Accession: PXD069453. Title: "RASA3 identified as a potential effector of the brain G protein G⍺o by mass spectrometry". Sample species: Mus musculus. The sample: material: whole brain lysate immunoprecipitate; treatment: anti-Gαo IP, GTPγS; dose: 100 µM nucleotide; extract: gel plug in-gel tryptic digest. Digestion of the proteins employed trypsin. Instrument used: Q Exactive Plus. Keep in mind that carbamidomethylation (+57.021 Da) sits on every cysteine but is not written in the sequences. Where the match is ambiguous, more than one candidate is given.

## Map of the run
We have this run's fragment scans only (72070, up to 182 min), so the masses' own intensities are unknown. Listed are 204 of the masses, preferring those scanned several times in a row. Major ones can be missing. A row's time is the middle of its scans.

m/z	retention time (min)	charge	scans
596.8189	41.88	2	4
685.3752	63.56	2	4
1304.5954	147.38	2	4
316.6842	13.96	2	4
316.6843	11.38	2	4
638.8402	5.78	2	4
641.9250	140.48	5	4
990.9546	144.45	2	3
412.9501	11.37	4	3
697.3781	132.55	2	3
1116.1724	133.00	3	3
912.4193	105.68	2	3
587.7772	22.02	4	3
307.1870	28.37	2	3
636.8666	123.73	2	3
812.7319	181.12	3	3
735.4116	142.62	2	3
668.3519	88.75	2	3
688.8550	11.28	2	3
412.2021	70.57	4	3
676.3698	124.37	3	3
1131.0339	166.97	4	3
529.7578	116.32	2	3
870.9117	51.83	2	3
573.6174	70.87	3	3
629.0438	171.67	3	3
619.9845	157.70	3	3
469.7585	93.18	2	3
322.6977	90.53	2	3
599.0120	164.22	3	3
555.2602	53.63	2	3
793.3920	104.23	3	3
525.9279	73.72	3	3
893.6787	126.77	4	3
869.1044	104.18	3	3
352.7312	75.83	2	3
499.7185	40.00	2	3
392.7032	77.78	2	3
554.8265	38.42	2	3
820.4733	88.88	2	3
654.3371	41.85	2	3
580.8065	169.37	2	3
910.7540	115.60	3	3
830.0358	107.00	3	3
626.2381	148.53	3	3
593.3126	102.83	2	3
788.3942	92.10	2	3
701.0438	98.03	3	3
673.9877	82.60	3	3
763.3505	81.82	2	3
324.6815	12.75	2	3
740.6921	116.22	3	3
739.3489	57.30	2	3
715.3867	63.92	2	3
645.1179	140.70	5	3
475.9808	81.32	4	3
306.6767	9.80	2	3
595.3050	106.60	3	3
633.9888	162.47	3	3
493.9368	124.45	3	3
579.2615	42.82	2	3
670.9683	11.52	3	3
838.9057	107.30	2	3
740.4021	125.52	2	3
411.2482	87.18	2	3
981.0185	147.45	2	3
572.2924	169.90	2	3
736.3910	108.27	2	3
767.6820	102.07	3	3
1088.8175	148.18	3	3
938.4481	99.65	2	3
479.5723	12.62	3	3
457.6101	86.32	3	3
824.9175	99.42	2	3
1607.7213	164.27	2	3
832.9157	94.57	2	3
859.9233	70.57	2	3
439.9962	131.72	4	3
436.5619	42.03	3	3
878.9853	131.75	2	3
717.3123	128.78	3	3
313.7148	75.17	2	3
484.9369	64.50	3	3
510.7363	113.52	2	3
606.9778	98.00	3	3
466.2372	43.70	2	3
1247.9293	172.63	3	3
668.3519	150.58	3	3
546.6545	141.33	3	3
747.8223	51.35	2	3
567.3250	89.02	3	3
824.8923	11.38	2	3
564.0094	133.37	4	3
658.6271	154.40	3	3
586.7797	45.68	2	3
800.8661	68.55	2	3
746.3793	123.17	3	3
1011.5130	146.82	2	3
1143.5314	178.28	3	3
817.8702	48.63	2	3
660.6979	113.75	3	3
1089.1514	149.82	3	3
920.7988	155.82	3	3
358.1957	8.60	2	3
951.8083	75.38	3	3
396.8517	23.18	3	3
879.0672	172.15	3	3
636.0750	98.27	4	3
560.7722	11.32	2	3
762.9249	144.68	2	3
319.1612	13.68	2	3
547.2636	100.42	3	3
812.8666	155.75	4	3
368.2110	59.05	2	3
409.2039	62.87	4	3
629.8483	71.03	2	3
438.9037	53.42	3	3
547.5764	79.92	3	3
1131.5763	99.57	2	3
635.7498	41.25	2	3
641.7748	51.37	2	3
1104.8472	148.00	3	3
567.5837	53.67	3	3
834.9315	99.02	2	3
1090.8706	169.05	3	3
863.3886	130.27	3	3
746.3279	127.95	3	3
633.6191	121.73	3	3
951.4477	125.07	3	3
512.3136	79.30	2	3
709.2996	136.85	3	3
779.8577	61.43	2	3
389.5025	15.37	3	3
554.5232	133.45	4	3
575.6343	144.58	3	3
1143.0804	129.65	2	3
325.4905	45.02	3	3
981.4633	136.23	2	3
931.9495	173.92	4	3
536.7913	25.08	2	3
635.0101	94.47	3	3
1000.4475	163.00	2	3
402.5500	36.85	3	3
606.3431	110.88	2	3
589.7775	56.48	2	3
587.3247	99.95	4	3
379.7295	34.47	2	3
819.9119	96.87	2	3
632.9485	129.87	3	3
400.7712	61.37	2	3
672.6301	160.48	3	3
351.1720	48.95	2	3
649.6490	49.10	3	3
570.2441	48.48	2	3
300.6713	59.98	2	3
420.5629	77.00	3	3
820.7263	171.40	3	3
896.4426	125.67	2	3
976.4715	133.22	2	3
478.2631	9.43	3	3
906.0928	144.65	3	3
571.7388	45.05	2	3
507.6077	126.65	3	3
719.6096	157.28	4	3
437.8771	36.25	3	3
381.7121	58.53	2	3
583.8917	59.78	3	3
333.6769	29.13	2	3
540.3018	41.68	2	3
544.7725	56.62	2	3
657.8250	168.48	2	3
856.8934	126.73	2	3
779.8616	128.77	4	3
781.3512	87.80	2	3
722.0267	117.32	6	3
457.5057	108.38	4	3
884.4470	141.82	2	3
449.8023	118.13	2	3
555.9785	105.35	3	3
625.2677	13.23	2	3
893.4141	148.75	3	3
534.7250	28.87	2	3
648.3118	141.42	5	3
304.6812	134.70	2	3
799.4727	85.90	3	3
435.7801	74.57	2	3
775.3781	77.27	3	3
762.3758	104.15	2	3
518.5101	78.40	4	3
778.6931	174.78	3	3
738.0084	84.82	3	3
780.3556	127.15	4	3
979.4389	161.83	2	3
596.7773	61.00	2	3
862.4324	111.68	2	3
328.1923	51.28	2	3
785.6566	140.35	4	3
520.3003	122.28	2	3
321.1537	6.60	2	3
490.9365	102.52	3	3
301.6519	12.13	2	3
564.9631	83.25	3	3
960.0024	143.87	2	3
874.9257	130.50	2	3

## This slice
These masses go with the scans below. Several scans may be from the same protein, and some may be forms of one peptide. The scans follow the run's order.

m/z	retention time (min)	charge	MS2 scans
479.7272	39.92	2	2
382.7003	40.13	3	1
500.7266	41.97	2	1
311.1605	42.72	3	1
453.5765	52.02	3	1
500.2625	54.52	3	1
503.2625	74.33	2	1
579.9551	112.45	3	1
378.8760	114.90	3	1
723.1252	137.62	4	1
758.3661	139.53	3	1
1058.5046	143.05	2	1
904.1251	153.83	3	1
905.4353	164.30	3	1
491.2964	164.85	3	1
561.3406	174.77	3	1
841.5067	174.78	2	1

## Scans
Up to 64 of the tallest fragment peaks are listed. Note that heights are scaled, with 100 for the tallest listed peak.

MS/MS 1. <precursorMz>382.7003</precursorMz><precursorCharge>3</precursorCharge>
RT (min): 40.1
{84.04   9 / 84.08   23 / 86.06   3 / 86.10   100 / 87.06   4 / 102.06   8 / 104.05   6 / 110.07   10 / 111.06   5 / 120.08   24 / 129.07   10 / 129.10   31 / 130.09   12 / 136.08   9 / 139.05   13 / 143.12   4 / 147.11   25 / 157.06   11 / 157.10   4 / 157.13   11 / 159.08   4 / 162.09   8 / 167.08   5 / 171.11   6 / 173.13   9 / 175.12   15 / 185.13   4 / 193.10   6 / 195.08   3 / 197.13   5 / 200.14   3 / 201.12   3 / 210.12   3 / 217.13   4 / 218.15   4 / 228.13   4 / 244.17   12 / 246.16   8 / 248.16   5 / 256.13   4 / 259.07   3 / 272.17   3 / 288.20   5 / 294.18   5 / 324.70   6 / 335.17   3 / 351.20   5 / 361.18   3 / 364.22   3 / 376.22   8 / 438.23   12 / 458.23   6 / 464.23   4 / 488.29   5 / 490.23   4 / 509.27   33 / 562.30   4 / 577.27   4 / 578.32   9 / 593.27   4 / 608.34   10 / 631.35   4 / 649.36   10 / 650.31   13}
Sequence: not identified

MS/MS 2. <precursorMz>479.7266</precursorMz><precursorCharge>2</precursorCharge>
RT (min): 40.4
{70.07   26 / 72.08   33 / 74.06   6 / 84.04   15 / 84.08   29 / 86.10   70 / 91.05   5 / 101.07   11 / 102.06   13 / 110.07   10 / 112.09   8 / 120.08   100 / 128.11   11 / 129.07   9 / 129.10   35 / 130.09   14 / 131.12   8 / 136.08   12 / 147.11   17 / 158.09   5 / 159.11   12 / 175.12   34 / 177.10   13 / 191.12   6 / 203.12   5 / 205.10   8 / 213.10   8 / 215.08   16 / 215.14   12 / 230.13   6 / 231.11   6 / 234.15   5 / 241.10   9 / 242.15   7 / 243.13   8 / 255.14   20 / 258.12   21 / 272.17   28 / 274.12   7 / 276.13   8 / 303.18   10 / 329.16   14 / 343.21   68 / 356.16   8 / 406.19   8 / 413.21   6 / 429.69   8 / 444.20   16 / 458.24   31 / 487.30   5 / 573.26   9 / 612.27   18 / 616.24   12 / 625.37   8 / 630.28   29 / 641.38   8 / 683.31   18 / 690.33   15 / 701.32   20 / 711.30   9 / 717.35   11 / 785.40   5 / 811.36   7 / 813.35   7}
Sequence: AWAEYYR
How sure: 0.95
Protein: Far upstream element-binding protein 2 (Khsrp, Q3U0V1) (or a close relative)
Matched peaks:
{70.07   26 [none] / 72.08   33 [none] / 74.06   6 [none] / 84.04   15 [imm(E-H2O)] / 84.08   29 [none] / 86.10   70 [none] / 91.05   5 [none] / 101.07   11 [none] / 102.06   13 [imm(E)] / 110.07   10 [none] / 112.09   8 [imm(R-NH3)] / 120.08   100 [none] / 128.11   11 [none] / 129.07   9 [none] / 129.10   35 [none] / 130.09   14 [none] / 131.12   8 [none] / 136.08   12 [imm(Y)] / 147.11   17 [none] / 158.09   5 [y1-NH3] / 159.11   12 [none] / 175.12   34 [y1] / 177.10   13 [none] / 191.12   6 [none] / 203.12   5 [none] / 205.10   8 [none] / 213.10   8 [none] / 215.08   16 [none] / 215.14   12 [none] / 230.13   6 [a2] / 231.11   6 [none] / 234.15   5 [none] / 241.10   9 [none] / 242.15   7 [none] / 243.13   8 [none] / 255.14   20 [none] / 258.12   21 [b2] / 272.17   28 [none] / 274.12   7 [none] / 276.13   8 [none] / 303.18   10 [none] / 329.16   14 [b3] / 343.21   68 [none] / 356.16   8 [none] / 406.19   8 [none] / 413.21   6 [none] / 429.69   8 [none] / 444.20   16 [y6++] / 458.24   31 [none] / 487.30   5 [none] / 573.26   9 [none] / 612.27   18 [y4-H2O] / 616.24   12 [none] / 625.37   8 [none] / 630.28   29 [y4] / 641.38   8 [none] / 683.31   18 [y5-H2O] / 690.33   15 [none] / 701.32   20 [y5] / 711.30   9 [none] / 717.35   11 [none] / 785.40   5 [none] / 811.36   7 [none] / 813.35   7 [none]}

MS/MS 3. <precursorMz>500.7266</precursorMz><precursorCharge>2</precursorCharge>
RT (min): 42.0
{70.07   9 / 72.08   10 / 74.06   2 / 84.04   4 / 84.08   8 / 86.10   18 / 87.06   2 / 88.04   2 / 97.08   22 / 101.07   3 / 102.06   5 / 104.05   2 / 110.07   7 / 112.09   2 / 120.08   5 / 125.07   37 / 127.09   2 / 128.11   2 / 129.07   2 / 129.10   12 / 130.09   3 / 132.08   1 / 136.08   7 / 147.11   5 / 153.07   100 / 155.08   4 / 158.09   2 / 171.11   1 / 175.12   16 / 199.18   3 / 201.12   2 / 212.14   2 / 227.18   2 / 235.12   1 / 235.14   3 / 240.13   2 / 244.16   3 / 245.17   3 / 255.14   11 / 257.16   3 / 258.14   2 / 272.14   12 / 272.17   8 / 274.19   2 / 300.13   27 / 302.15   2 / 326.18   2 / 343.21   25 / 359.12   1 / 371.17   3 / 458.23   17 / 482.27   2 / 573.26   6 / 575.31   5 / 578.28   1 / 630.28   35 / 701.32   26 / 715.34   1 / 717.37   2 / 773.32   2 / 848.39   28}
Against scan 2, this peptide measures about 42.00 Da heavier. Recurring here: scan 2's y1, y4 and y5. Moved by the same mass: scan 2's b3 to 371.17.
Sequence: [Acetyl]-AWAEYYR
How sure: 0.65
Protein: Far upstream element-binding protein 2 (Khsrp, Q3U0V1) (or a close relative), if the peptide is right
Matched peaks:
{70.07   9 [none] / 72.08   10 [none] / 74.06   2 [none] / 84.04   4 [imm(E-H2O)] / 84.08   8 [none] / 86.10   18 [none] / 87.06   2 [none] / 88.04   2 [none] / 97.08   22 [none] / 101.07   3 [none] / 102.06   5 [imm(E)] / 104.05   2 [none] / 110.07   7 [none] / 112.09   2 [imm(R-NH3)] / 120.08   5 [none] / 125.07   37 [none] / 127.09   2 [none] / 128.11   2 [none] / 129.07   2 [none] / 129.10   12 [none] / 130.09   3 [none] / 132.08   1 [none] / 136.08   7 [imm(Y)] / 147.11   5 [none] / 153.07   100 [none] / 155.08   4 [none] / 158.09   2 [y1-NH3] / 171.11   1 [none] / 175.12   16 [y1] / 199.18   3 [none] / 201.12   2 [none] / 212.14   2 [none] / 227.18   2 [none] / 235.12   1 [none] / 235.14   3 [none] / 240.13   2 [none] / 244.16   3 [none] / 245.17   3 [none] / 255.14   11 [none] / 257.16   3 [none] / 258.14   2 [none] / 272.14   12 [a2] / 272.17   8 [none] / 274.19   2 [none] / 300.13   27 [b2] / 302.15   2 [none] / 326.18   2 [none] / 343.21   25 [none] / 359.12   1 [none] / 371.17   3 [b3] / 458.23   17 [none] / 482.27   2 [none] / 573.26   6 [none] / 575.31   5 [none] / 578.28   1 [none] / 630.28   35 [y4] / 701.32   26 [y5] / 715.34   1 [none] / 717.37   2 [none] / 773.32   2 [none] / 848.39   28 [none]}

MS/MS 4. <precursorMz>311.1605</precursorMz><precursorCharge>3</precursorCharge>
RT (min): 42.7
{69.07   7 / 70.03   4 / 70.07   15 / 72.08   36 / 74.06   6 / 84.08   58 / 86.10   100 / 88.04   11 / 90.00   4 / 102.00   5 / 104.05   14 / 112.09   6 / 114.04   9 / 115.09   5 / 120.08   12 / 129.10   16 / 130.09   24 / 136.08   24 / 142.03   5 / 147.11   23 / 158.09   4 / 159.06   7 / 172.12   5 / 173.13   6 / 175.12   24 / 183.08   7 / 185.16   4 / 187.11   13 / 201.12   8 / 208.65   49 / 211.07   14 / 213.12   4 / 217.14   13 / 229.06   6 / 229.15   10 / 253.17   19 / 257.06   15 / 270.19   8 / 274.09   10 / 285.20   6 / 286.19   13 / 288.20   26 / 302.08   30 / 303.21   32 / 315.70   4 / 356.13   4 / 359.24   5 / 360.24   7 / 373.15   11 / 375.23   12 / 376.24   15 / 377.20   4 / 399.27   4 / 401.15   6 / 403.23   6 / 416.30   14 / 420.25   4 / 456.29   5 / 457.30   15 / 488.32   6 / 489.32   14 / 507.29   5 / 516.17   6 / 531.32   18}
Sequence: [Acetyl]-M[Oxidation]NPDLRK
How sure: 0.99
Protein: Peroxisomal acyl-coenzyme A oxidase 1 (Acox1, Q9R0H0)
Matched peaks:
{69.07   7 [none] / 70.03   4 [none] / 70.07   15 [imm(P)] / 72.08   36 [none] / 74.06   6 [y1++] / 84.08   58 [imm(K-NH3)] / 86.10   100 [imm(L/I)] / 88.04   11 [imm(D)] / 90.00   4 [none] / 102.00   5 [none] / 104.05   14 [imm(M)] / 112.09   6 [imm(R-NH3)] / 114.04   9 [none] / 115.09   5 [none] / 120.08   12 [none] / 129.10   16 [y1-H2O] / 130.09   24 [y1-NH3] / 136.08   24 [none] / 142.03   5 [none] / 147.11   23 [y1] / 158.09   4 [none] / 159.06   7 [none] / 172.12   5 [none] / 173.13   6 [none] / 175.12   24 [none] / 183.08   7 [none] / 185.16   4 [none] / 187.11   13 [none] / 201.12   8 [none] / 208.65   49 [y3++] / 211.07   14 [none] / 213.12   4 [none] / 217.14   13 [none] / 229.06   6 [none] / 229.15   10 [none] / 253.17   19 [none] / 257.06   15 [none] / 270.19   8 [none] / 274.09   10 [none] / 285.20   6 [y2-H2O] / 286.19   13 [y2-NH3] / 288.20   26 [none] / 302.08   30 [none] / 303.21   32 [y2] / 315.70   4 [none] / 356.13   4 [none] / 359.24   5 [none] / 360.24   7 [none] / 373.15   11 [a3] / 375.23   12 [none] / 376.24   15 [none] / 377.20   4 [none] / 399.27   4 [y3-NH3] / 401.15   6 [b3] / 403.23   6 [none] / 416.30   14 [y3] / 420.25   4 [none] / 456.29   5 [none] / 457.30   15 [none] / 488.32   6 [none] / 489.32   14 [none] / 507.29   5 [none] / 516.17   6 [b4] / 531.32   18 [y4]}

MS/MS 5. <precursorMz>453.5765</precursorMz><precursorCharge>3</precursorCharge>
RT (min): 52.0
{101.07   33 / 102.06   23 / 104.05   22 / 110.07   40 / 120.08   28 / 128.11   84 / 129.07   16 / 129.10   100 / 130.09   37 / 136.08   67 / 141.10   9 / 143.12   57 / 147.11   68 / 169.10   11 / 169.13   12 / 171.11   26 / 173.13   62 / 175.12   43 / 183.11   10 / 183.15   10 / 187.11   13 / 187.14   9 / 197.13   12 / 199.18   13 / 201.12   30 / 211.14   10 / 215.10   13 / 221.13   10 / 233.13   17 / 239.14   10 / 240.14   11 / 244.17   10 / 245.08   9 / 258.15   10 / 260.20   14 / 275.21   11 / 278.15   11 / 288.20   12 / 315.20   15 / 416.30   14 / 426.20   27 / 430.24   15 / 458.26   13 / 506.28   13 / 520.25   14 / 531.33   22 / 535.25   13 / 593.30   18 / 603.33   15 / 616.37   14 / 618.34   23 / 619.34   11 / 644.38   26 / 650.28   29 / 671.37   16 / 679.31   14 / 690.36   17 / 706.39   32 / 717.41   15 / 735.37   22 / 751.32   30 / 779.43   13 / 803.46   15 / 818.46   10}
Sequence: QSLDPTVDEVKK
How sure: 0.99
Protein: Regulatory-associated protein of mTOR (Rptor, Q8K4Q0)
Matched peaks:
{101.07   33 [a1] / 102.06   23 [imm(E)] / 104.05   22 [none] / 110.07   40 [none] / 120.08   28 [none] / 128.11   84 [none] / 129.07   16 [none] / 129.10   100 [y1-H2O] / 130.09   37 [y1-NH3] / 136.08   67 [none] / 141.10   9 [none] / 143.12   57 [none] / 147.11   68 [y1] / 169.10   11 [none] / 169.13   12 [none] / 171.11   26 [none] / 173.13   62 [none] / 175.12   43 [none] / 183.11   10 [none] / 183.15   10 [none] / 187.11   13 [none] / 187.14   9 [none] / 197.13   12 [none] / 199.18   13 [none] / 201.12   30 [none] / 211.14   10 [none] / 215.10   13 [none] / 221.13   10 [none] / 233.13   17 [none] / 239.14   10 [none] / 240.14   11 [none] / 244.17   10 [none] / 245.08   9 [none] / 258.15   10 [none] / 260.20   14 [none] / 275.21   11 [y2] / 278.15   11 [none] / 288.20   12 [none] / 315.20   15 [none] / 416.30   14 [none] / 426.20   27 [b4-H2O] / 430.24   15 [none] / 458.26   13 [y8++] / 506.28   13 [none] / 520.25   14 [none] / 531.33   22 [none] / 535.25   13 [none] / 593.30   18 [none] / 603.33   15 [none] / 616.37   14 [none] / 618.34   23 [y5] / 619.34   11 [none] / 644.38   26 [none] / 650.28   29 [none] / 671.37   16 [none] / 679.31   14 [none] / 690.36   17 [none] / 706.39   32 [none] / 717.41   15 [y6] / 735.37   22 [none] / 751.32   30 [none] / 779.43   13 [none] / 803.46   15 [none] / 818.46   10 [y7]}

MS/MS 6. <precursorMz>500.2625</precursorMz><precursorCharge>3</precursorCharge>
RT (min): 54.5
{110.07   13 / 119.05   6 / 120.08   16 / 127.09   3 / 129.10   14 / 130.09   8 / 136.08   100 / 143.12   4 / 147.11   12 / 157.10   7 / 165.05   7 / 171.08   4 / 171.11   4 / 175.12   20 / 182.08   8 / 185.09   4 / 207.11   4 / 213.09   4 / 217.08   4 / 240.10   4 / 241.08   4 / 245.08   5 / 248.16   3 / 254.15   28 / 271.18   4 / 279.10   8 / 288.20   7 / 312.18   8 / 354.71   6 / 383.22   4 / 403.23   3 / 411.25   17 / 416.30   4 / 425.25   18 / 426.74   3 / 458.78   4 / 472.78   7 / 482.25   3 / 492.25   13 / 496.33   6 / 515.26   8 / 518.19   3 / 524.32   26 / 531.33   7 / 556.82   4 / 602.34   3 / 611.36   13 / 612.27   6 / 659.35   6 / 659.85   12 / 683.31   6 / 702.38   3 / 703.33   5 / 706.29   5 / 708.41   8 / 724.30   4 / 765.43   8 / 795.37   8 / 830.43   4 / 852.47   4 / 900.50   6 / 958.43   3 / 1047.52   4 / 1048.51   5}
Sequence: unidentified

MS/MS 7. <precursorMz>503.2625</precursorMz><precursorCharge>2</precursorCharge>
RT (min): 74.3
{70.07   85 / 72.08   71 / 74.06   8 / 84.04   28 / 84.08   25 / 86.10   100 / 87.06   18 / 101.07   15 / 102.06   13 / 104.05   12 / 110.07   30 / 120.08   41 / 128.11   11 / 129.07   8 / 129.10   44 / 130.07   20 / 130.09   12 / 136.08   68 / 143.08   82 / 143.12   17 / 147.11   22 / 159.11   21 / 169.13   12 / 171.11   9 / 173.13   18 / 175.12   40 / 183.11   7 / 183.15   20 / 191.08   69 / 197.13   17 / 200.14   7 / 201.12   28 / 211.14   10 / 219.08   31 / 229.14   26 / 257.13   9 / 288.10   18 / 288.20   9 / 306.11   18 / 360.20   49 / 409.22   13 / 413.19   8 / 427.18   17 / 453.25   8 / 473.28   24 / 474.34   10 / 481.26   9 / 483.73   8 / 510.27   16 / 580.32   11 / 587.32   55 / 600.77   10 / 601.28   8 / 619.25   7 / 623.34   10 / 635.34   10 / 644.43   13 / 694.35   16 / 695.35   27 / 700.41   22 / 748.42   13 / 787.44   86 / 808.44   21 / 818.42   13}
Sequence: SMSLNIGGAR
How sure: 0.99
Protein: Phosphatidylinositol 4-kinase alpha (Pi4ka, E9Q3L2)
Matched peaks:
{70.07   85 [none] / 72.08   71 [none] / 74.06   8 [none] / 84.04   28 [none] / 84.08   25 [none] / 86.10   100 [imm(L/I)] / 87.06   18 [imm(N)] / 101.07   15 [none] / 102.06   13 [none] / 104.05   12 [imm(M)] / 110.07   30 [none] / 120.08   41 [none] / 128.11   11 [none] / 129.07   8 [none] / 129.10   44 [none] / 130.07   20 [none] / 130.09   12 [none] / 136.08   68 [none] / 143.08   82 [none] / 143.12   17 [none] / 147.11   22 [none] / 159.11   21 [none] / 169.13   12 [none] / 171.11   9 [none] / 173.13   18 [none] / 175.12   40 [y1] / 183.11   7 [none] / 183.15   20 [none] / 191.08   69 [a2] / 197.13   17 [none] / 200.14   7 [none] / 201.12   28 [none] / 211.14   10 [none] / 219.08   31 [b2] / 229.14   26 [none] / 257.13   9 [none] / 288.10   18 [b3-H2O] / 288.20   9 [none] / 306.11   18 [b3] / 360.20   49 [y4] / 409.22   13 [none] / 413.19   8 [none] / 427.18   17 [none] / 453.25   8 [none] / 473.28   24 [y5] / 474.34   10 [none] / 481.26   9 [none] / 483.73   8 [none] / 510.27   16 [none] / 580.32   11 [none] / 587.32   55 [y6] / 600.77   10 [none] / 601.28   8 [none] / 619.25   7 [none] / 623.34   10 [none] / 635.34   10 [none] / 644.43   13 [none] / 694.35   16 [none] / 695.35   27 [none] / 700.41   22 [y7] / 748.42   13 [none] / 787.44   86 [y8] / 808.44   21 [none] / 818.42   13 [none]}

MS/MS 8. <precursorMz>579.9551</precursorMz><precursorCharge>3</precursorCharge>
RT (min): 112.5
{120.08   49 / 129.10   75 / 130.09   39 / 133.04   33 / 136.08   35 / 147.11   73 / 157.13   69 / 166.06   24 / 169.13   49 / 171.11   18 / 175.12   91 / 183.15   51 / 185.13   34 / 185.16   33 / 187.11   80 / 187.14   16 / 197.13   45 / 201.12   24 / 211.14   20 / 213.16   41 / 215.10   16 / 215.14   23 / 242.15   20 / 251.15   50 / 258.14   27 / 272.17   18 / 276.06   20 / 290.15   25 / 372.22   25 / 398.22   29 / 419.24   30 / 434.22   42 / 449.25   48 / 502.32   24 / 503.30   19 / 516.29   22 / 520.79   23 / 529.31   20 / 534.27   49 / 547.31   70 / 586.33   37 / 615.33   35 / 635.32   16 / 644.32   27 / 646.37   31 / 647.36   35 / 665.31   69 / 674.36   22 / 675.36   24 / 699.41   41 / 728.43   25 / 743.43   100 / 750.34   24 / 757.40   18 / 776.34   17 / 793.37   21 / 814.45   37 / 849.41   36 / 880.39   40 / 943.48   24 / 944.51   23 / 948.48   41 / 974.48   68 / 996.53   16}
Sequence: DKEVTALTSQMDMLR
How sure: 0.99
Protein: CAP-Gly domain-containing linker protein 2 (Clip2, Q9Z0H8)
Matched peaks:
{120.08   49 [none] / 129.10   75 [none] / 130.09   39 [none] / 133.04   33 [none] / 136.08   35 [none] / 147.11   73 [none] / 157.13   69 [none] / 166.06   24 [none] / 169.13   49 [none] / 171.11   18 [none] / 175.12   91 [y1] / 183.15   51 [none] / 185.13   34 [none] / 185.16   33 [none] / 187.11   80 [none] / 187.14   16 [none] / 197.13   45 [none] / 201.12   24 [none] / 211.14   20 [none] / 213.16   41 [none] / 215.10   16 [none] / 215.14   23 [none] / 242.15   20 [none] / 251.15   50 [none] / 258.14   27 [none] / 272.17   18 [none] / 276.06   20 [none] / 290.15   25 [none] / 372.22   25 [none] / 398.22   29 [none] / 419.24   30 [y3] / 434.22   42 [none] / 449.25   48 [none] / 502.32   24 [none] / 503.30   19 [none] / 516.29   22 [none] / 520.79   23 [none] / 529.31   20 [none] / 534.27   49 [y4] / 547.31   70 [none] / 586.33   37 [none] / 615.33   35 [none] / 635.32   16 [none] / 644.32   27 [b6] / 646.37   31 [none] / 647.36   35 [none] / 665.31   69 [y5] / 674.36   22 [none] / 675.36   24 [none] / 699.41   41 [none] / 728.43   25 [none] / 743.43   100 [none] / 750.34   24 [none] / 757.40   18 [none] / 776.34   17 [y6-NH3] / 793.37   21 [y6] / 814.45   37 [none] / 849.41   36 [none] / 880.39   40 [y7] / 943.48   24 [none] / 944.51   23 [none] / 948.48   41 [none] / 974.48   68 [none] / 996.53   16 [none]}

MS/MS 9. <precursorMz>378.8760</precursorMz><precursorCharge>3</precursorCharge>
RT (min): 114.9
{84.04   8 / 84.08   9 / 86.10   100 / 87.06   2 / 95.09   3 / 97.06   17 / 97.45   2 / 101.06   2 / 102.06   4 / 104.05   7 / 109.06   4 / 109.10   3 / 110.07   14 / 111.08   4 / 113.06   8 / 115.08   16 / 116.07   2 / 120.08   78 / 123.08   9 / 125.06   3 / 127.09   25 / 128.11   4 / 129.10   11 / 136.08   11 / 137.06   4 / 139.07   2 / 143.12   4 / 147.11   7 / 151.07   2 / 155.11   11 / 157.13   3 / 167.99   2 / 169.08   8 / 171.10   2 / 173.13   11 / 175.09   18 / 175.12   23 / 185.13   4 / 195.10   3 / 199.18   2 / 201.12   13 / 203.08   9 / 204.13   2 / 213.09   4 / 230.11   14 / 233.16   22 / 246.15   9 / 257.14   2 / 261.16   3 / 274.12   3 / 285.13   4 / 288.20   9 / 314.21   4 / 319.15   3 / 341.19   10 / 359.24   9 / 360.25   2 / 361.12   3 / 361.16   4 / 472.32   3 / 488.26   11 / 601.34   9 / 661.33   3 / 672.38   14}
Sequence: FIAMALFHGK
How sure: 0.99
Protein: E3 ubiquitin-protein ligase Itchy (Itch, Q8C863) (or a close relative)
Matched peaks:
{84.04   8 [none] / 84.08   9 [imm(K-NH3)] / 86.10   100 [imm(L/I)] / 87.06   2 [none] / 95.09   3 [none] / 97.06   17 [none] / 97.45   2 [none] / 101.06   2 [none] / 102.06   4 [none] / 104.05   7 [imm(M)] / 109.06   4 [none] / 109.10   3 [none] / 110.07   14 [imm(H)] / 111.08   4 [none] / 113.06   8 [none] / 115.08   16 [none] / 116.07   2 [none] / 120.08   78 [imm(F)] / 123.08   9 [none] / 125.06   3 [none] / 127.09   25 [none] / 128.11   4 [none] / 129.10   11 [y1-H2O] / 136.08   11 [none] / 137.06   4 [none] / 139.07   2 [none] / 143.12   4 [none] / 147.11   7 [y1] / 151.07   2 [none] / 155.11   11 [none] / 157.13   3 [int. IA-CO] / 167.99   2 [none] / 169.08   8 [none] / 171.10   2 [y3++] / 173.13   11 [none] / 175.09   18 [int. AM-CO] / 175.12   23 [none] / 185.13   4 [int. IA] / 195.10   3 [none] / 199.18   2 [none] / 201.12   13 [none] / 203.08   9 [int. AM] / 204.13   2 [y2] / 213.09   4 [none] / 230.11   14 [none] / 233.16   22 [a2] / 246.15   9 [none] / 257.14   2 [int. FH-CO] / 261.16   3 [b2] / 274.12   3 [int. AMA] / 285.13   4 [int. FH] / 288.20   9 [none] / 314.21   4 [none] / 319.15   3 [none] / 341.19   10 [y3] / 359.24   9 [none] / 360.25   2 [none] / 361.12   3 [none] / 361.16   4 [none] / 472.32   3 [none] / 488.26   11 [y4] / 601.34   9 [y5] / 661.33   3 [none] / 672.38   14 [y6]}

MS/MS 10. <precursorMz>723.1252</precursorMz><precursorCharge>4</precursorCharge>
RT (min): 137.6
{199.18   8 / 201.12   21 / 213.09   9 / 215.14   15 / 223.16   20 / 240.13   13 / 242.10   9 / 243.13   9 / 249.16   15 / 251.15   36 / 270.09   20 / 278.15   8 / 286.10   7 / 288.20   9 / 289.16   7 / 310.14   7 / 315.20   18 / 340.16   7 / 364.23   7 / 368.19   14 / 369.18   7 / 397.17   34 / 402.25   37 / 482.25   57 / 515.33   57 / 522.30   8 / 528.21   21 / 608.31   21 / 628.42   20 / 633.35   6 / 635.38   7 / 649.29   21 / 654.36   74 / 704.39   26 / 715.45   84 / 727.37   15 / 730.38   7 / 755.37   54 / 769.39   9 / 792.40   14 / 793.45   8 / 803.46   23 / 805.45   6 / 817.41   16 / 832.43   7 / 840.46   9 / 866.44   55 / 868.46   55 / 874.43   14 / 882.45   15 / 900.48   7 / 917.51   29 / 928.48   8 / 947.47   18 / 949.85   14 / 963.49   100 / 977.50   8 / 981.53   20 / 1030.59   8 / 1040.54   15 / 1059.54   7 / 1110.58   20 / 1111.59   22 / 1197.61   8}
Sequence: HLIEDFIIESSKFPAAQPPDPNQPAK
How sure: 0.75
Matched peaks:
{199.18   8 [none] / 201.12   21 [y2-NH3] / 213.09   9 [int. PD] / 215.14   15 [int. IE-CO] / 223.16   20 [a2] / 240.13   13 [int. PAA] / 242.10   9 [none] / 243.13   9 [int. IE] / 249.16   15 [none] / 251.15   36 [b2] / 270.09   20 [none] / 278.15   8 [none] / 286.10   7 [none] / 288.20   9 [none] / 289.16   7 [none] / 310.14   7 [int. PPD] / 315.20   18 [y3] / 340.16   7 [int. PNQ] / 364.23   7 [b3] / 368.19   14 [int. PAAQ] / 369.18   7 [none] / 397.17   34 [none] / 402.25   37 [none] / 482.25   57 [y9++] / 515.33   57 [none] / 522.30   8 [none] / 528.21   21 [none] / 608.31   21 [b5] / 628.42   20 [none] / 633.35   6 [none] / 635.38   7 [none] / 649.29   21 [int. PPDPNQ] / 654.36   74 [y6] / 704.39   26 [none] / 715.45   84 [none] / 727.37   15 [a6] / 730.38   7 [none] / 755.37   54 [b6] / 769.39   9 [y7] / 792.40   14 [none] / 793.45   8 [none] / 803.46   23 [none] / 805.45   6 [none] / 817.41   16 [none] / 832.43   7 [none] / 840.46   9 [a7] / 866.44   55 [y8] / 868.46   55 [b7] / 874.43   14 [none] / 882.45   15 [none] / 900.48   7 [none] / 917.51   29 [none] / 928.48   8 [none] / 947.47   18 [none] / 949.85   14 [none] / 963.49   100 [y9] / 977.50   8 [none] / 981.53   20 [none] / 1030.59   8 [none] / 1040.54   15 [none] / 1059.54   7 [y20-NH3++] / 1110.58   20 [b9] / 1111.59   22 [b9 isotope] / 1197.61   8 [b10]}

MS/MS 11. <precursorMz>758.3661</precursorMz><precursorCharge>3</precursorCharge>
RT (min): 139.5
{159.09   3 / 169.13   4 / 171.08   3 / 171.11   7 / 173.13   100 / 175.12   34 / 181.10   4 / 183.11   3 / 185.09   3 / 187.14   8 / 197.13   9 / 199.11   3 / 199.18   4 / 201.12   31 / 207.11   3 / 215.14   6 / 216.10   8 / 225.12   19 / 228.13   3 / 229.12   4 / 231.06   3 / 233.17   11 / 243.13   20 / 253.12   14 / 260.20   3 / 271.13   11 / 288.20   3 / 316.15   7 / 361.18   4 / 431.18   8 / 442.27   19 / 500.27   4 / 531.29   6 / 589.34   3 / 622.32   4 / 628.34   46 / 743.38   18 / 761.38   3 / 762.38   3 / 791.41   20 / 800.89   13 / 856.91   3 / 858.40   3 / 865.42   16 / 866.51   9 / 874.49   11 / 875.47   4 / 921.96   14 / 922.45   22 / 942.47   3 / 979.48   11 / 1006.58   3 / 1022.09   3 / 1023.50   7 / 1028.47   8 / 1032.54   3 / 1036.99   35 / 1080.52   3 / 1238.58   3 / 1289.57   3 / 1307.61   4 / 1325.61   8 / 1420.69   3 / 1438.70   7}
Sequence: SIDDLEDQ[Deamidated]LYHQLEQNRR
How sure: 0.70
Competing matches: SIDDLEDQLYHQLEQ[Deamidated]NRR [0.05]; SIDDLEDQLYHQ[Deamidated]LEQNRR [0.05]; SIDDLEDQLYHQLEQN[Deamidated]RR [0.05]
Protein: Tropomyosin 1, alpha (Tpm1, E9Q452)
Matched peaks, assuming the first:
{159.09   3 [none] / 169.13   4 [none] / 171.08   3 [none] / 171.11   7 [none] / 173.13   100 [a2] / 175.12   34 [y1] / 181.10   4 [none] / 183.11   3 [b2-H2O] / 185.09   3 [none] / 187.14   8 [none] / 197.13   9 [none] / 199.11   3 [none] / 199.18   4 [none] / 201.12   31 [b2] / 207.11   3 [none] / 215.14   6 [int. LE-CO] / 216.10   8 [none] / 225.12   19 [int. LE-H2O] / 228.13   3 [none] / 229.12   4 [int. ID] / 231.06   3 [int. DD] / 233.17   11 [none] / 243.13   20 [int. LE] / 253.12   14 [none] / 260.20   3 [none] / 271.13   11 [none] / 288.20   3 [none] / 316.15   7 [b3] / 361.18   4 [none] / 431.18   8 [b4] / 442.27   19 [none] / 500.27   4 [none] / 531.29   6 [none] / 589.34   3 [none] / 622.32   4 [y9++] / 628.34   46 [none] / 743.38   18 [y11++] / 761.38   3 [none] / 762.38   3 [none] / 791.41   20 [none] / 800.89   13 [y12++] / 856.91   3 [y13-NH3++] / 858.40   3 [none] / 865.42   16 [y13++] / 866.51   9 [none] / 874.49   11 [none] / 875.47   4 [none] / 921.96   14 [y14++] / 922.45   22 [none] / 942.47   3 [none] / 979.48   11 [y15++] / 1006.58   3 [none] / 1022.09   3 [none] / 1023.50   7 [none] / 1028.47   8 [y16-NH3++] / 1032.54   3 [none] / 1036.99   35 [y16++] / 1080.52   3 [none] / 1238.58   3 [none] / 1289.57   3 [none] / 1307.61   4 [none] / 1325.61   8 [none] / 1420.69   3 [none] / 1438.70   7 [none]}

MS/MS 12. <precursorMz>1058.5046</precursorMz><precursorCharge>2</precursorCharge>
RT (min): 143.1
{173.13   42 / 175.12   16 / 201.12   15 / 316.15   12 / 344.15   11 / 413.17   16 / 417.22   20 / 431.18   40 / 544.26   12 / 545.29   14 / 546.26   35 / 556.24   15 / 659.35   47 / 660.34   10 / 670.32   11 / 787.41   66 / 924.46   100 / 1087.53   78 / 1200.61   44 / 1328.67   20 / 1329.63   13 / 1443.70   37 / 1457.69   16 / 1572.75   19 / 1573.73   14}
Sequence: SIDDLEDQLYHQLEQNR
How sure: 0.99
Protein: Tropomyosin 1, alpha (Tpm1, E9Q452)
Matched peaks:
{173.13   42 [a2] / 175.12   16 [y1] / 201.12   15 [b2] / 316.15   12 [b3] / 344.15   11 [int. IDD] / 413.17   16 [b4-H2O] / 417.22   20 [y3] / 431.18   40 [b4] / 544.26   12 [b5] / 545.29   14 [none] / 546.26   35 [y4] / 556.24   15 [none] / 659.35   47 [y5] / 660.34   10 [none] / 670.32   11 [none] / 787.41   66 [y6] / 924.46   100 [y7] / 1087.53   78 [y8] / 1200.61   44 [y9] / 1328.67   20 [y10] / 1329.63   13 [none] / 1443.70   37 [y11] / 1457.69   16 [none] / 1572.75   19 [y12] / 1573.73   14 [none]}

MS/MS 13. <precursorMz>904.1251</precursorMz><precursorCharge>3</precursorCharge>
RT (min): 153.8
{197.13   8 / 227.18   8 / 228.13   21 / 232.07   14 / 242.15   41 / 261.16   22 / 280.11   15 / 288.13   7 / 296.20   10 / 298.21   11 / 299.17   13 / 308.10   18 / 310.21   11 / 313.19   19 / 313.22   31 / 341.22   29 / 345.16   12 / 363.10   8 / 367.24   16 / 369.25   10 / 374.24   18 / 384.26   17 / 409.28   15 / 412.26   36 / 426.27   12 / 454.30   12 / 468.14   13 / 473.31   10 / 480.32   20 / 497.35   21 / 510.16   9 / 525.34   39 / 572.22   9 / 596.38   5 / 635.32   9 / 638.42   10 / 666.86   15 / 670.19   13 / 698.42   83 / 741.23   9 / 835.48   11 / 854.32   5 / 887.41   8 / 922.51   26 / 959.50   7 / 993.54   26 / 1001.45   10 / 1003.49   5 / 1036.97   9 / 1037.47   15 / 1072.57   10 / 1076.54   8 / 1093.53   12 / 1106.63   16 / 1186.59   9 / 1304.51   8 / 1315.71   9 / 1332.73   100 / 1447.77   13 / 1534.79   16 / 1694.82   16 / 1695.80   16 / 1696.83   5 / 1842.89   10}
Sequence: ALGVALLACFCSDPELASHPQVLNK
How sure: 0.99
Protein: Neurochondrin (Ncdn, Q9Z0E0)
Matched peaks:
{197.13   8 [none] / 227.18   8 [int. LL] / 228.13   21 [int. QV] / 232.07   14 [int. AC] / 242.15   41 [b3] / 261.16   22 [y2] / 280.11   15 [int. CF-CO] / 288.13   7 [none] / 296.20   10 [none] / 298.21   11 [int. ALL] / 299.17   13 [none] / 308.10   18 [int. CF] / 310.21   11 [none] / 313.19   19 [none] / 313.22   31 [a4] / 341.22   29 [b4] / 345.16   12 [int. LAC] / 363.10   8 [int. CSD] / 367.24   16 [none] / 369.25   10 [int. ALLA] / 374.24   18 [y3] / 384.26   17 [a5] / 409.28   15 [none] / 412.26   36 [b5] / 426.27   12 [none] / 454.30   12 [none] / 468.14   13 [int. CFC] / 473.31   10 [y4] / 480.32   20 [none] / 497.35   21 [a6] / 510.16   9 [int. FCSD] / 525.34   39 [b6] / 572.22   9 [none] / 596.38   5 [none] / 635.32   9 [none] / 638.42   10 [b7] / 666.86   15 [y12++] / 670.19   13 [none] / 698.42   83 [y6] / 741.23   9 [none] / 835.48   11 [y7] / 854.32   5 [none] / 887.41   8 [none] / 922.51   26 [y8] / 959.50   7 [none] / 993.54   26 [y9] / 1001.45   10 [y17++] / 1003.49   5 [none] / 1036.97   9 [y18++] / 1037.47   15 [y18++ isotope] / 1072.57   10 [none] / 1076.54   8 [none] / 1093.53   12 [y19++] / 1106.63   16 [y10] / 1186.59   9 [none] / 1304.51   8 [none] / 1315.71   9 [y12-NH3] / 1332.73   100 [y12] / 1447.77   13 [y13] / 1534.79   16 [y14] / 1694.82   16 [y15] / 1695.80   16 [none] / 1696.83   5 [none] / 1842.89   10 [none]}

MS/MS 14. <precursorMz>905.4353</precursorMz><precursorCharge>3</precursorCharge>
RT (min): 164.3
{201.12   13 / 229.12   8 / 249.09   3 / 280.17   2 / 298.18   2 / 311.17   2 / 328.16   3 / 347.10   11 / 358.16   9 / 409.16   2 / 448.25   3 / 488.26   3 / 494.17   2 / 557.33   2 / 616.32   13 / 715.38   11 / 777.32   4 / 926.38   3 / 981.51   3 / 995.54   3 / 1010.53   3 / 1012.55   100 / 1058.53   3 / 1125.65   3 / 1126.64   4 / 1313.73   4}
Sequence: DACFTSLMNTLM[Oxidation]TSLPSLVQQQGR
How sure: 0.80
Competing matches: DACFTSLM[Oxidation]NTLMTSLPSLVQQQGR [0.10]
Protein: Neurochondrin (Ncdn, Q9Z0E0)
Matched peaks, assuming the first:
{201.12   13 [int. SL] / 229.12   8 [none] / 249.09   3 [int. M[Oxidation]T] / 280.17   2 [int. SLP-H2O] / 298.18   2 [int. SLP] / 311.17   2 [none] / 328.16   3 [none] / 347.10   11 [b3] / 358.16   9 [none] / 409.16   2 [int. CFT] / 448.25   3 [none] / 488.26   3 [y4] / 494.17   2 [b4] / 557.33   2 [none] / 616.32   13 [y5] / 715.38   11 [y6] / 777.32   4 [b7-H2O] / 926.38   3 [b8] / 981.51   3 [none] / 995.54   3 [y9-NH3] / 1010.53   3 [none] / 1012.55   100 [y9] / 1058.53   3 [none] / 1125.65   3 [y10] / 1126.64   4 [none] / 1313.73   4 [y12]}

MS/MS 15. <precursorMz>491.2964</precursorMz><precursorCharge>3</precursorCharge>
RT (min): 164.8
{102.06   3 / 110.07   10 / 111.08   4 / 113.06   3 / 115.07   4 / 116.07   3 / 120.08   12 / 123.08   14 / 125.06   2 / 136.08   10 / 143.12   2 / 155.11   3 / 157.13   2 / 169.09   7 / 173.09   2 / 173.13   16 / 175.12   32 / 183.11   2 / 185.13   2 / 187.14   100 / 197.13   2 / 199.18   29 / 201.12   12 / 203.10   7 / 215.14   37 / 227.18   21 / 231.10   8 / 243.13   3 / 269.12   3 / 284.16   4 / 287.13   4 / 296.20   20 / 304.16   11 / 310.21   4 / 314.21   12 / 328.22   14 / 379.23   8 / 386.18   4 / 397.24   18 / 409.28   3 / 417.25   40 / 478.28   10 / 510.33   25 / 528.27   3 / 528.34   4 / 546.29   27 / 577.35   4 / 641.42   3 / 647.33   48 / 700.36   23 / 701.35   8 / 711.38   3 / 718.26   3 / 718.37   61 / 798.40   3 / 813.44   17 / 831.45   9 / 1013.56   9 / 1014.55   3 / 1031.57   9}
Sequence: TLLLSLLATEIER
How sure: 0.99
Protein: Phosphatidylinositol 4-kinase alpha (Pi4ka, E9Q3L2)
Matched peaks:
{102.06   3 [imm(E)] / 110.07   10 [none] / 111.08   4 [none] / 113.06   3 [none] / 115.07   4 [none] / 116.07   3 [none] / 120.08   12 [none] / 123.08   14 [none] / 125.06   2 [none] / 136.08   10 [none] / 143.12   2 [none] / 155.11   3 [none] / 157.13   2 [int. LA-CO] / 169.09   7 [none] / 173.09   2 [int. AT] / 173.13   16 [int. LS-CO] / 175.12   32 [y1] / 183.11   2 [int. LS-H2O] / 185.13   2 [int. LA] / 187.14   100 [a2] / 197.13   2 [b2-H2O] / 199.18   29 [int. LL-CO] / 201.12   12 [int. LS] / 203.10   7 [int. TE-CO] / 215.14   37 [b2] / 227.18   21 [int. LL] / 231.10   8 [int. TE] / 243.13   3 [int. EI] / 269.12   3 [none] / 284.16   4 [none] / 287.13   4 [y2-NH3] / 296.20   20 [int. LLS-H2O] / 304.16   11 [y2] / 310.21   4 [b3-H2O] / 314.21   12 [int. LLS] / 328.22   14 [b3] / 379.23   8 [none] / 386.18   4 [none] / 397.24   18 [none] / 409.28   3 [none] / 417.25   40 [y3] / 478.28   10 [none] / 510.33   25 [b5-H2O] / 528.27   3 [y4-H2O] / 528.34   4 [b5] / 546.29   27 [y4] / 577.35   4 [none] / 641.42   3 [b6] / 647.33   48 [y5] / 700.36   23 [y6-H2O] / 701.35   8 [none] / 711.38   3 [none] / 718.26   3 [none] / 718.37   61 [y6] / 798.40   3 [none] / 813.44   17 [y7-H2O] / 831.45   9 [y7] / 1013.56   9 [y9-H2O] / 1014.55   3 [y9-NH3] / 1031.57   9 [y9]}

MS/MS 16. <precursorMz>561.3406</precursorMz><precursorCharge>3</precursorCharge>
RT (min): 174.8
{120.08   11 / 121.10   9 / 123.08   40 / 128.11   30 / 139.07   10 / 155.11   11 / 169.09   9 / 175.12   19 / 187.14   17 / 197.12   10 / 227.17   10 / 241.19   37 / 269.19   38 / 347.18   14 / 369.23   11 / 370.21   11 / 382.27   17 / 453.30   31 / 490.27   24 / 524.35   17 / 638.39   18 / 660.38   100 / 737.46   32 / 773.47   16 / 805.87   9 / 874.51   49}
Sequence: [Acetyl]-LLLAANVATLGLLMAR
How sure: 0.85
Protein: Neurochondrin (Ncdn, Q9Z0E0)
Matched peaks:
{120.08   11 [none] / 121.10   9 [none] / 123.08   40 [none] / 128.11   30 [a1] / 139.07   10 [none] / 155.11   11 [none] / 169.09   9 [none] / 175.12   19 [y1] / 187.14   17 [none] / 197.12   10 [none] / 227.17   10 [int. LL] / 241.19   37 [a2] / 269.19   38 [b2] / 347.18   14 [none] / 369.23   11 [none] / 370.21   11 [int. LAAN] / 382.27   17 [b3] / 453.30   31 [b4] / 490.27   24 [y4] / 524.35   17 [b5] / 638.39   18 [b6] / 660.38   100 [y6] / 737.46   32 [b7] / 773.47   16 [y7] / 805.87   9 [none] / 874.51   49 [y8]}

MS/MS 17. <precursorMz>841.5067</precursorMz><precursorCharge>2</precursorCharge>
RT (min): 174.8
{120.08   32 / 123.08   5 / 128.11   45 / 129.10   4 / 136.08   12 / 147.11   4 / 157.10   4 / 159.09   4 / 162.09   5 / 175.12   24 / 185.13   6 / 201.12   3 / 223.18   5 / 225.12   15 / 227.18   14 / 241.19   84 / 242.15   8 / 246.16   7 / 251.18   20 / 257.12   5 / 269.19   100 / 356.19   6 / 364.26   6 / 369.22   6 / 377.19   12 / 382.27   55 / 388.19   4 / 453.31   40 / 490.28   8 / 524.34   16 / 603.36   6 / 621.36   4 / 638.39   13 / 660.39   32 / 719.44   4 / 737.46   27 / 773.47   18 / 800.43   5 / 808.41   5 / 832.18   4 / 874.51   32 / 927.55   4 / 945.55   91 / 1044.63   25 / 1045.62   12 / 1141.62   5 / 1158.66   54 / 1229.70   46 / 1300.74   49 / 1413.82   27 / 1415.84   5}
The same neutral mass as scan 16, at another charge and at about the same time. Recurring here: that scan's b5, b6, b7, y1, y4, y6, y7 and y8.
Sequence: [Acetyl]-LLLAANVATLGLLMAR
How sure: 0.85
Protein: Neurochondrin (Ncdn, Q9Z0E0)
Matched peaks:
{120.08   32 [none] / 123.08   5 [none] / 128.11   45 [a1] / 129.10   4 [none] / 136.08   12 [none] / 147.11   4 [none] / 157.10   4 [none] / 159.09   4 [none] / 162.09   5 [none] / 175.12   24 [y1] / 185.13   6 [int. LA] / 201.12   3 [none] / 223.18   5 [none] / 225.12   15 [none] / 227.18   14 [int. LL] / 241.19   84 [a2] / 242.15   8 [none] / 246.16   7 [y2] / 251.18   20 [b2-H2O] / 257.12   5 [int. AAN] / 269.19   100 [b2] / 356.19   6 [int. AANV] / 364.26   6 [b3-H2O] / 369.22   6 [none] / 377.19   12 [y3] / 382.27   55 [b3] / 388.19   4 [none] / 453.31   40 [b4] / 490.28   8 [y4] / 524.34   16 [b5] / 603.36   6 [y5] / 621.36   4 [b6-NH3] / 638.39   13 [b6] / 660.39   32 [y6] / 719.44   4 [none] / 737.46   27 [b7] / 773.47   18 [y7] / 800.43   5 [none] / 808.41   5 [none] / 832.18   4 [none] / 874.51   32 [y8] / 927.55   4 [y9-H2O] / 945.55   91 [y9] / 1044.63   25 [y10] / 1045.62   12 [none] / 1141.62   5 [none] / 1158.66   54 [y11] / 1229.70   46 [y12] / 1300.74   49 [y13] / 1413.82   27 [y14] / 1415.84   5 [none]}

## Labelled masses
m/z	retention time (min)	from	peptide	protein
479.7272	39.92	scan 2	AWAEYYR	Khsrp (or a close relative)
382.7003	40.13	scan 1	no label	-
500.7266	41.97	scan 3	[Acetyl]-AWAEYYR (uncertain)	Khsrp (or a close relative), if the peptide is right
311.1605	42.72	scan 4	[Acetyl]-M[Oxidation]NPDLRK	Acox1
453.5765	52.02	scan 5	QSLDPTVDEVKK	Rptor
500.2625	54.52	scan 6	no label	-
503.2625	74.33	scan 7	SMSLNIGGAR	Pi4ka
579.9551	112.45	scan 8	DKEVTALTSQMDMLR	Clip2
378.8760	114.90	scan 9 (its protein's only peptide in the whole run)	FIAMALFHGK	Itch (or a close relative) (rests on one peptide)
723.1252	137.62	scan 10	HLIEDFIIESSKFPAAQPPDPNQPAK (uncertain)	-
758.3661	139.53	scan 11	SIDDLEDQ[Deamidated]LYHQLEQNRR (site uncertain)	Tpm1
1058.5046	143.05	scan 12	SIDDLEDQLYHQLEQNR	Tpm1
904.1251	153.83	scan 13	ALGVALLACFCSDPELASHPQVLNK	Ncdn
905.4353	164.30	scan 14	DACFTSLMNTLM[Oxidation]TSLPSLVQQQGR (site uncertain)	Ncdn
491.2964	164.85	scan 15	TLLLSLLATEIER	Pi4ka
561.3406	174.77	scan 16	[Acetyl]-LLLAANVATLGLLMAR	Ncdn
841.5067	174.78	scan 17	[Acetyl]-LLLAANVATLGLLMAR	Ncdn

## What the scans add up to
- Scans 7 and 15: 2 peptides of Phosphatidylinositol 4-kinase alpha (Pi4ka, E9Q3L2). These scans cover residues 1330-1339 and 1493-1505 of its 2105 residues.
- Scans 11 and 12: 2 peptides of Tropomyosin 1, alpha (Tpm1, E9Q452). These scans cover residues 252-269 of its 281 residues.
- Scans 13, 14, 16 and 17: 3 peptides of Neurochondrin (Ncdn, Q9Z0E0). These scans cover residues 105-129 and 539-578 of its 729 residues.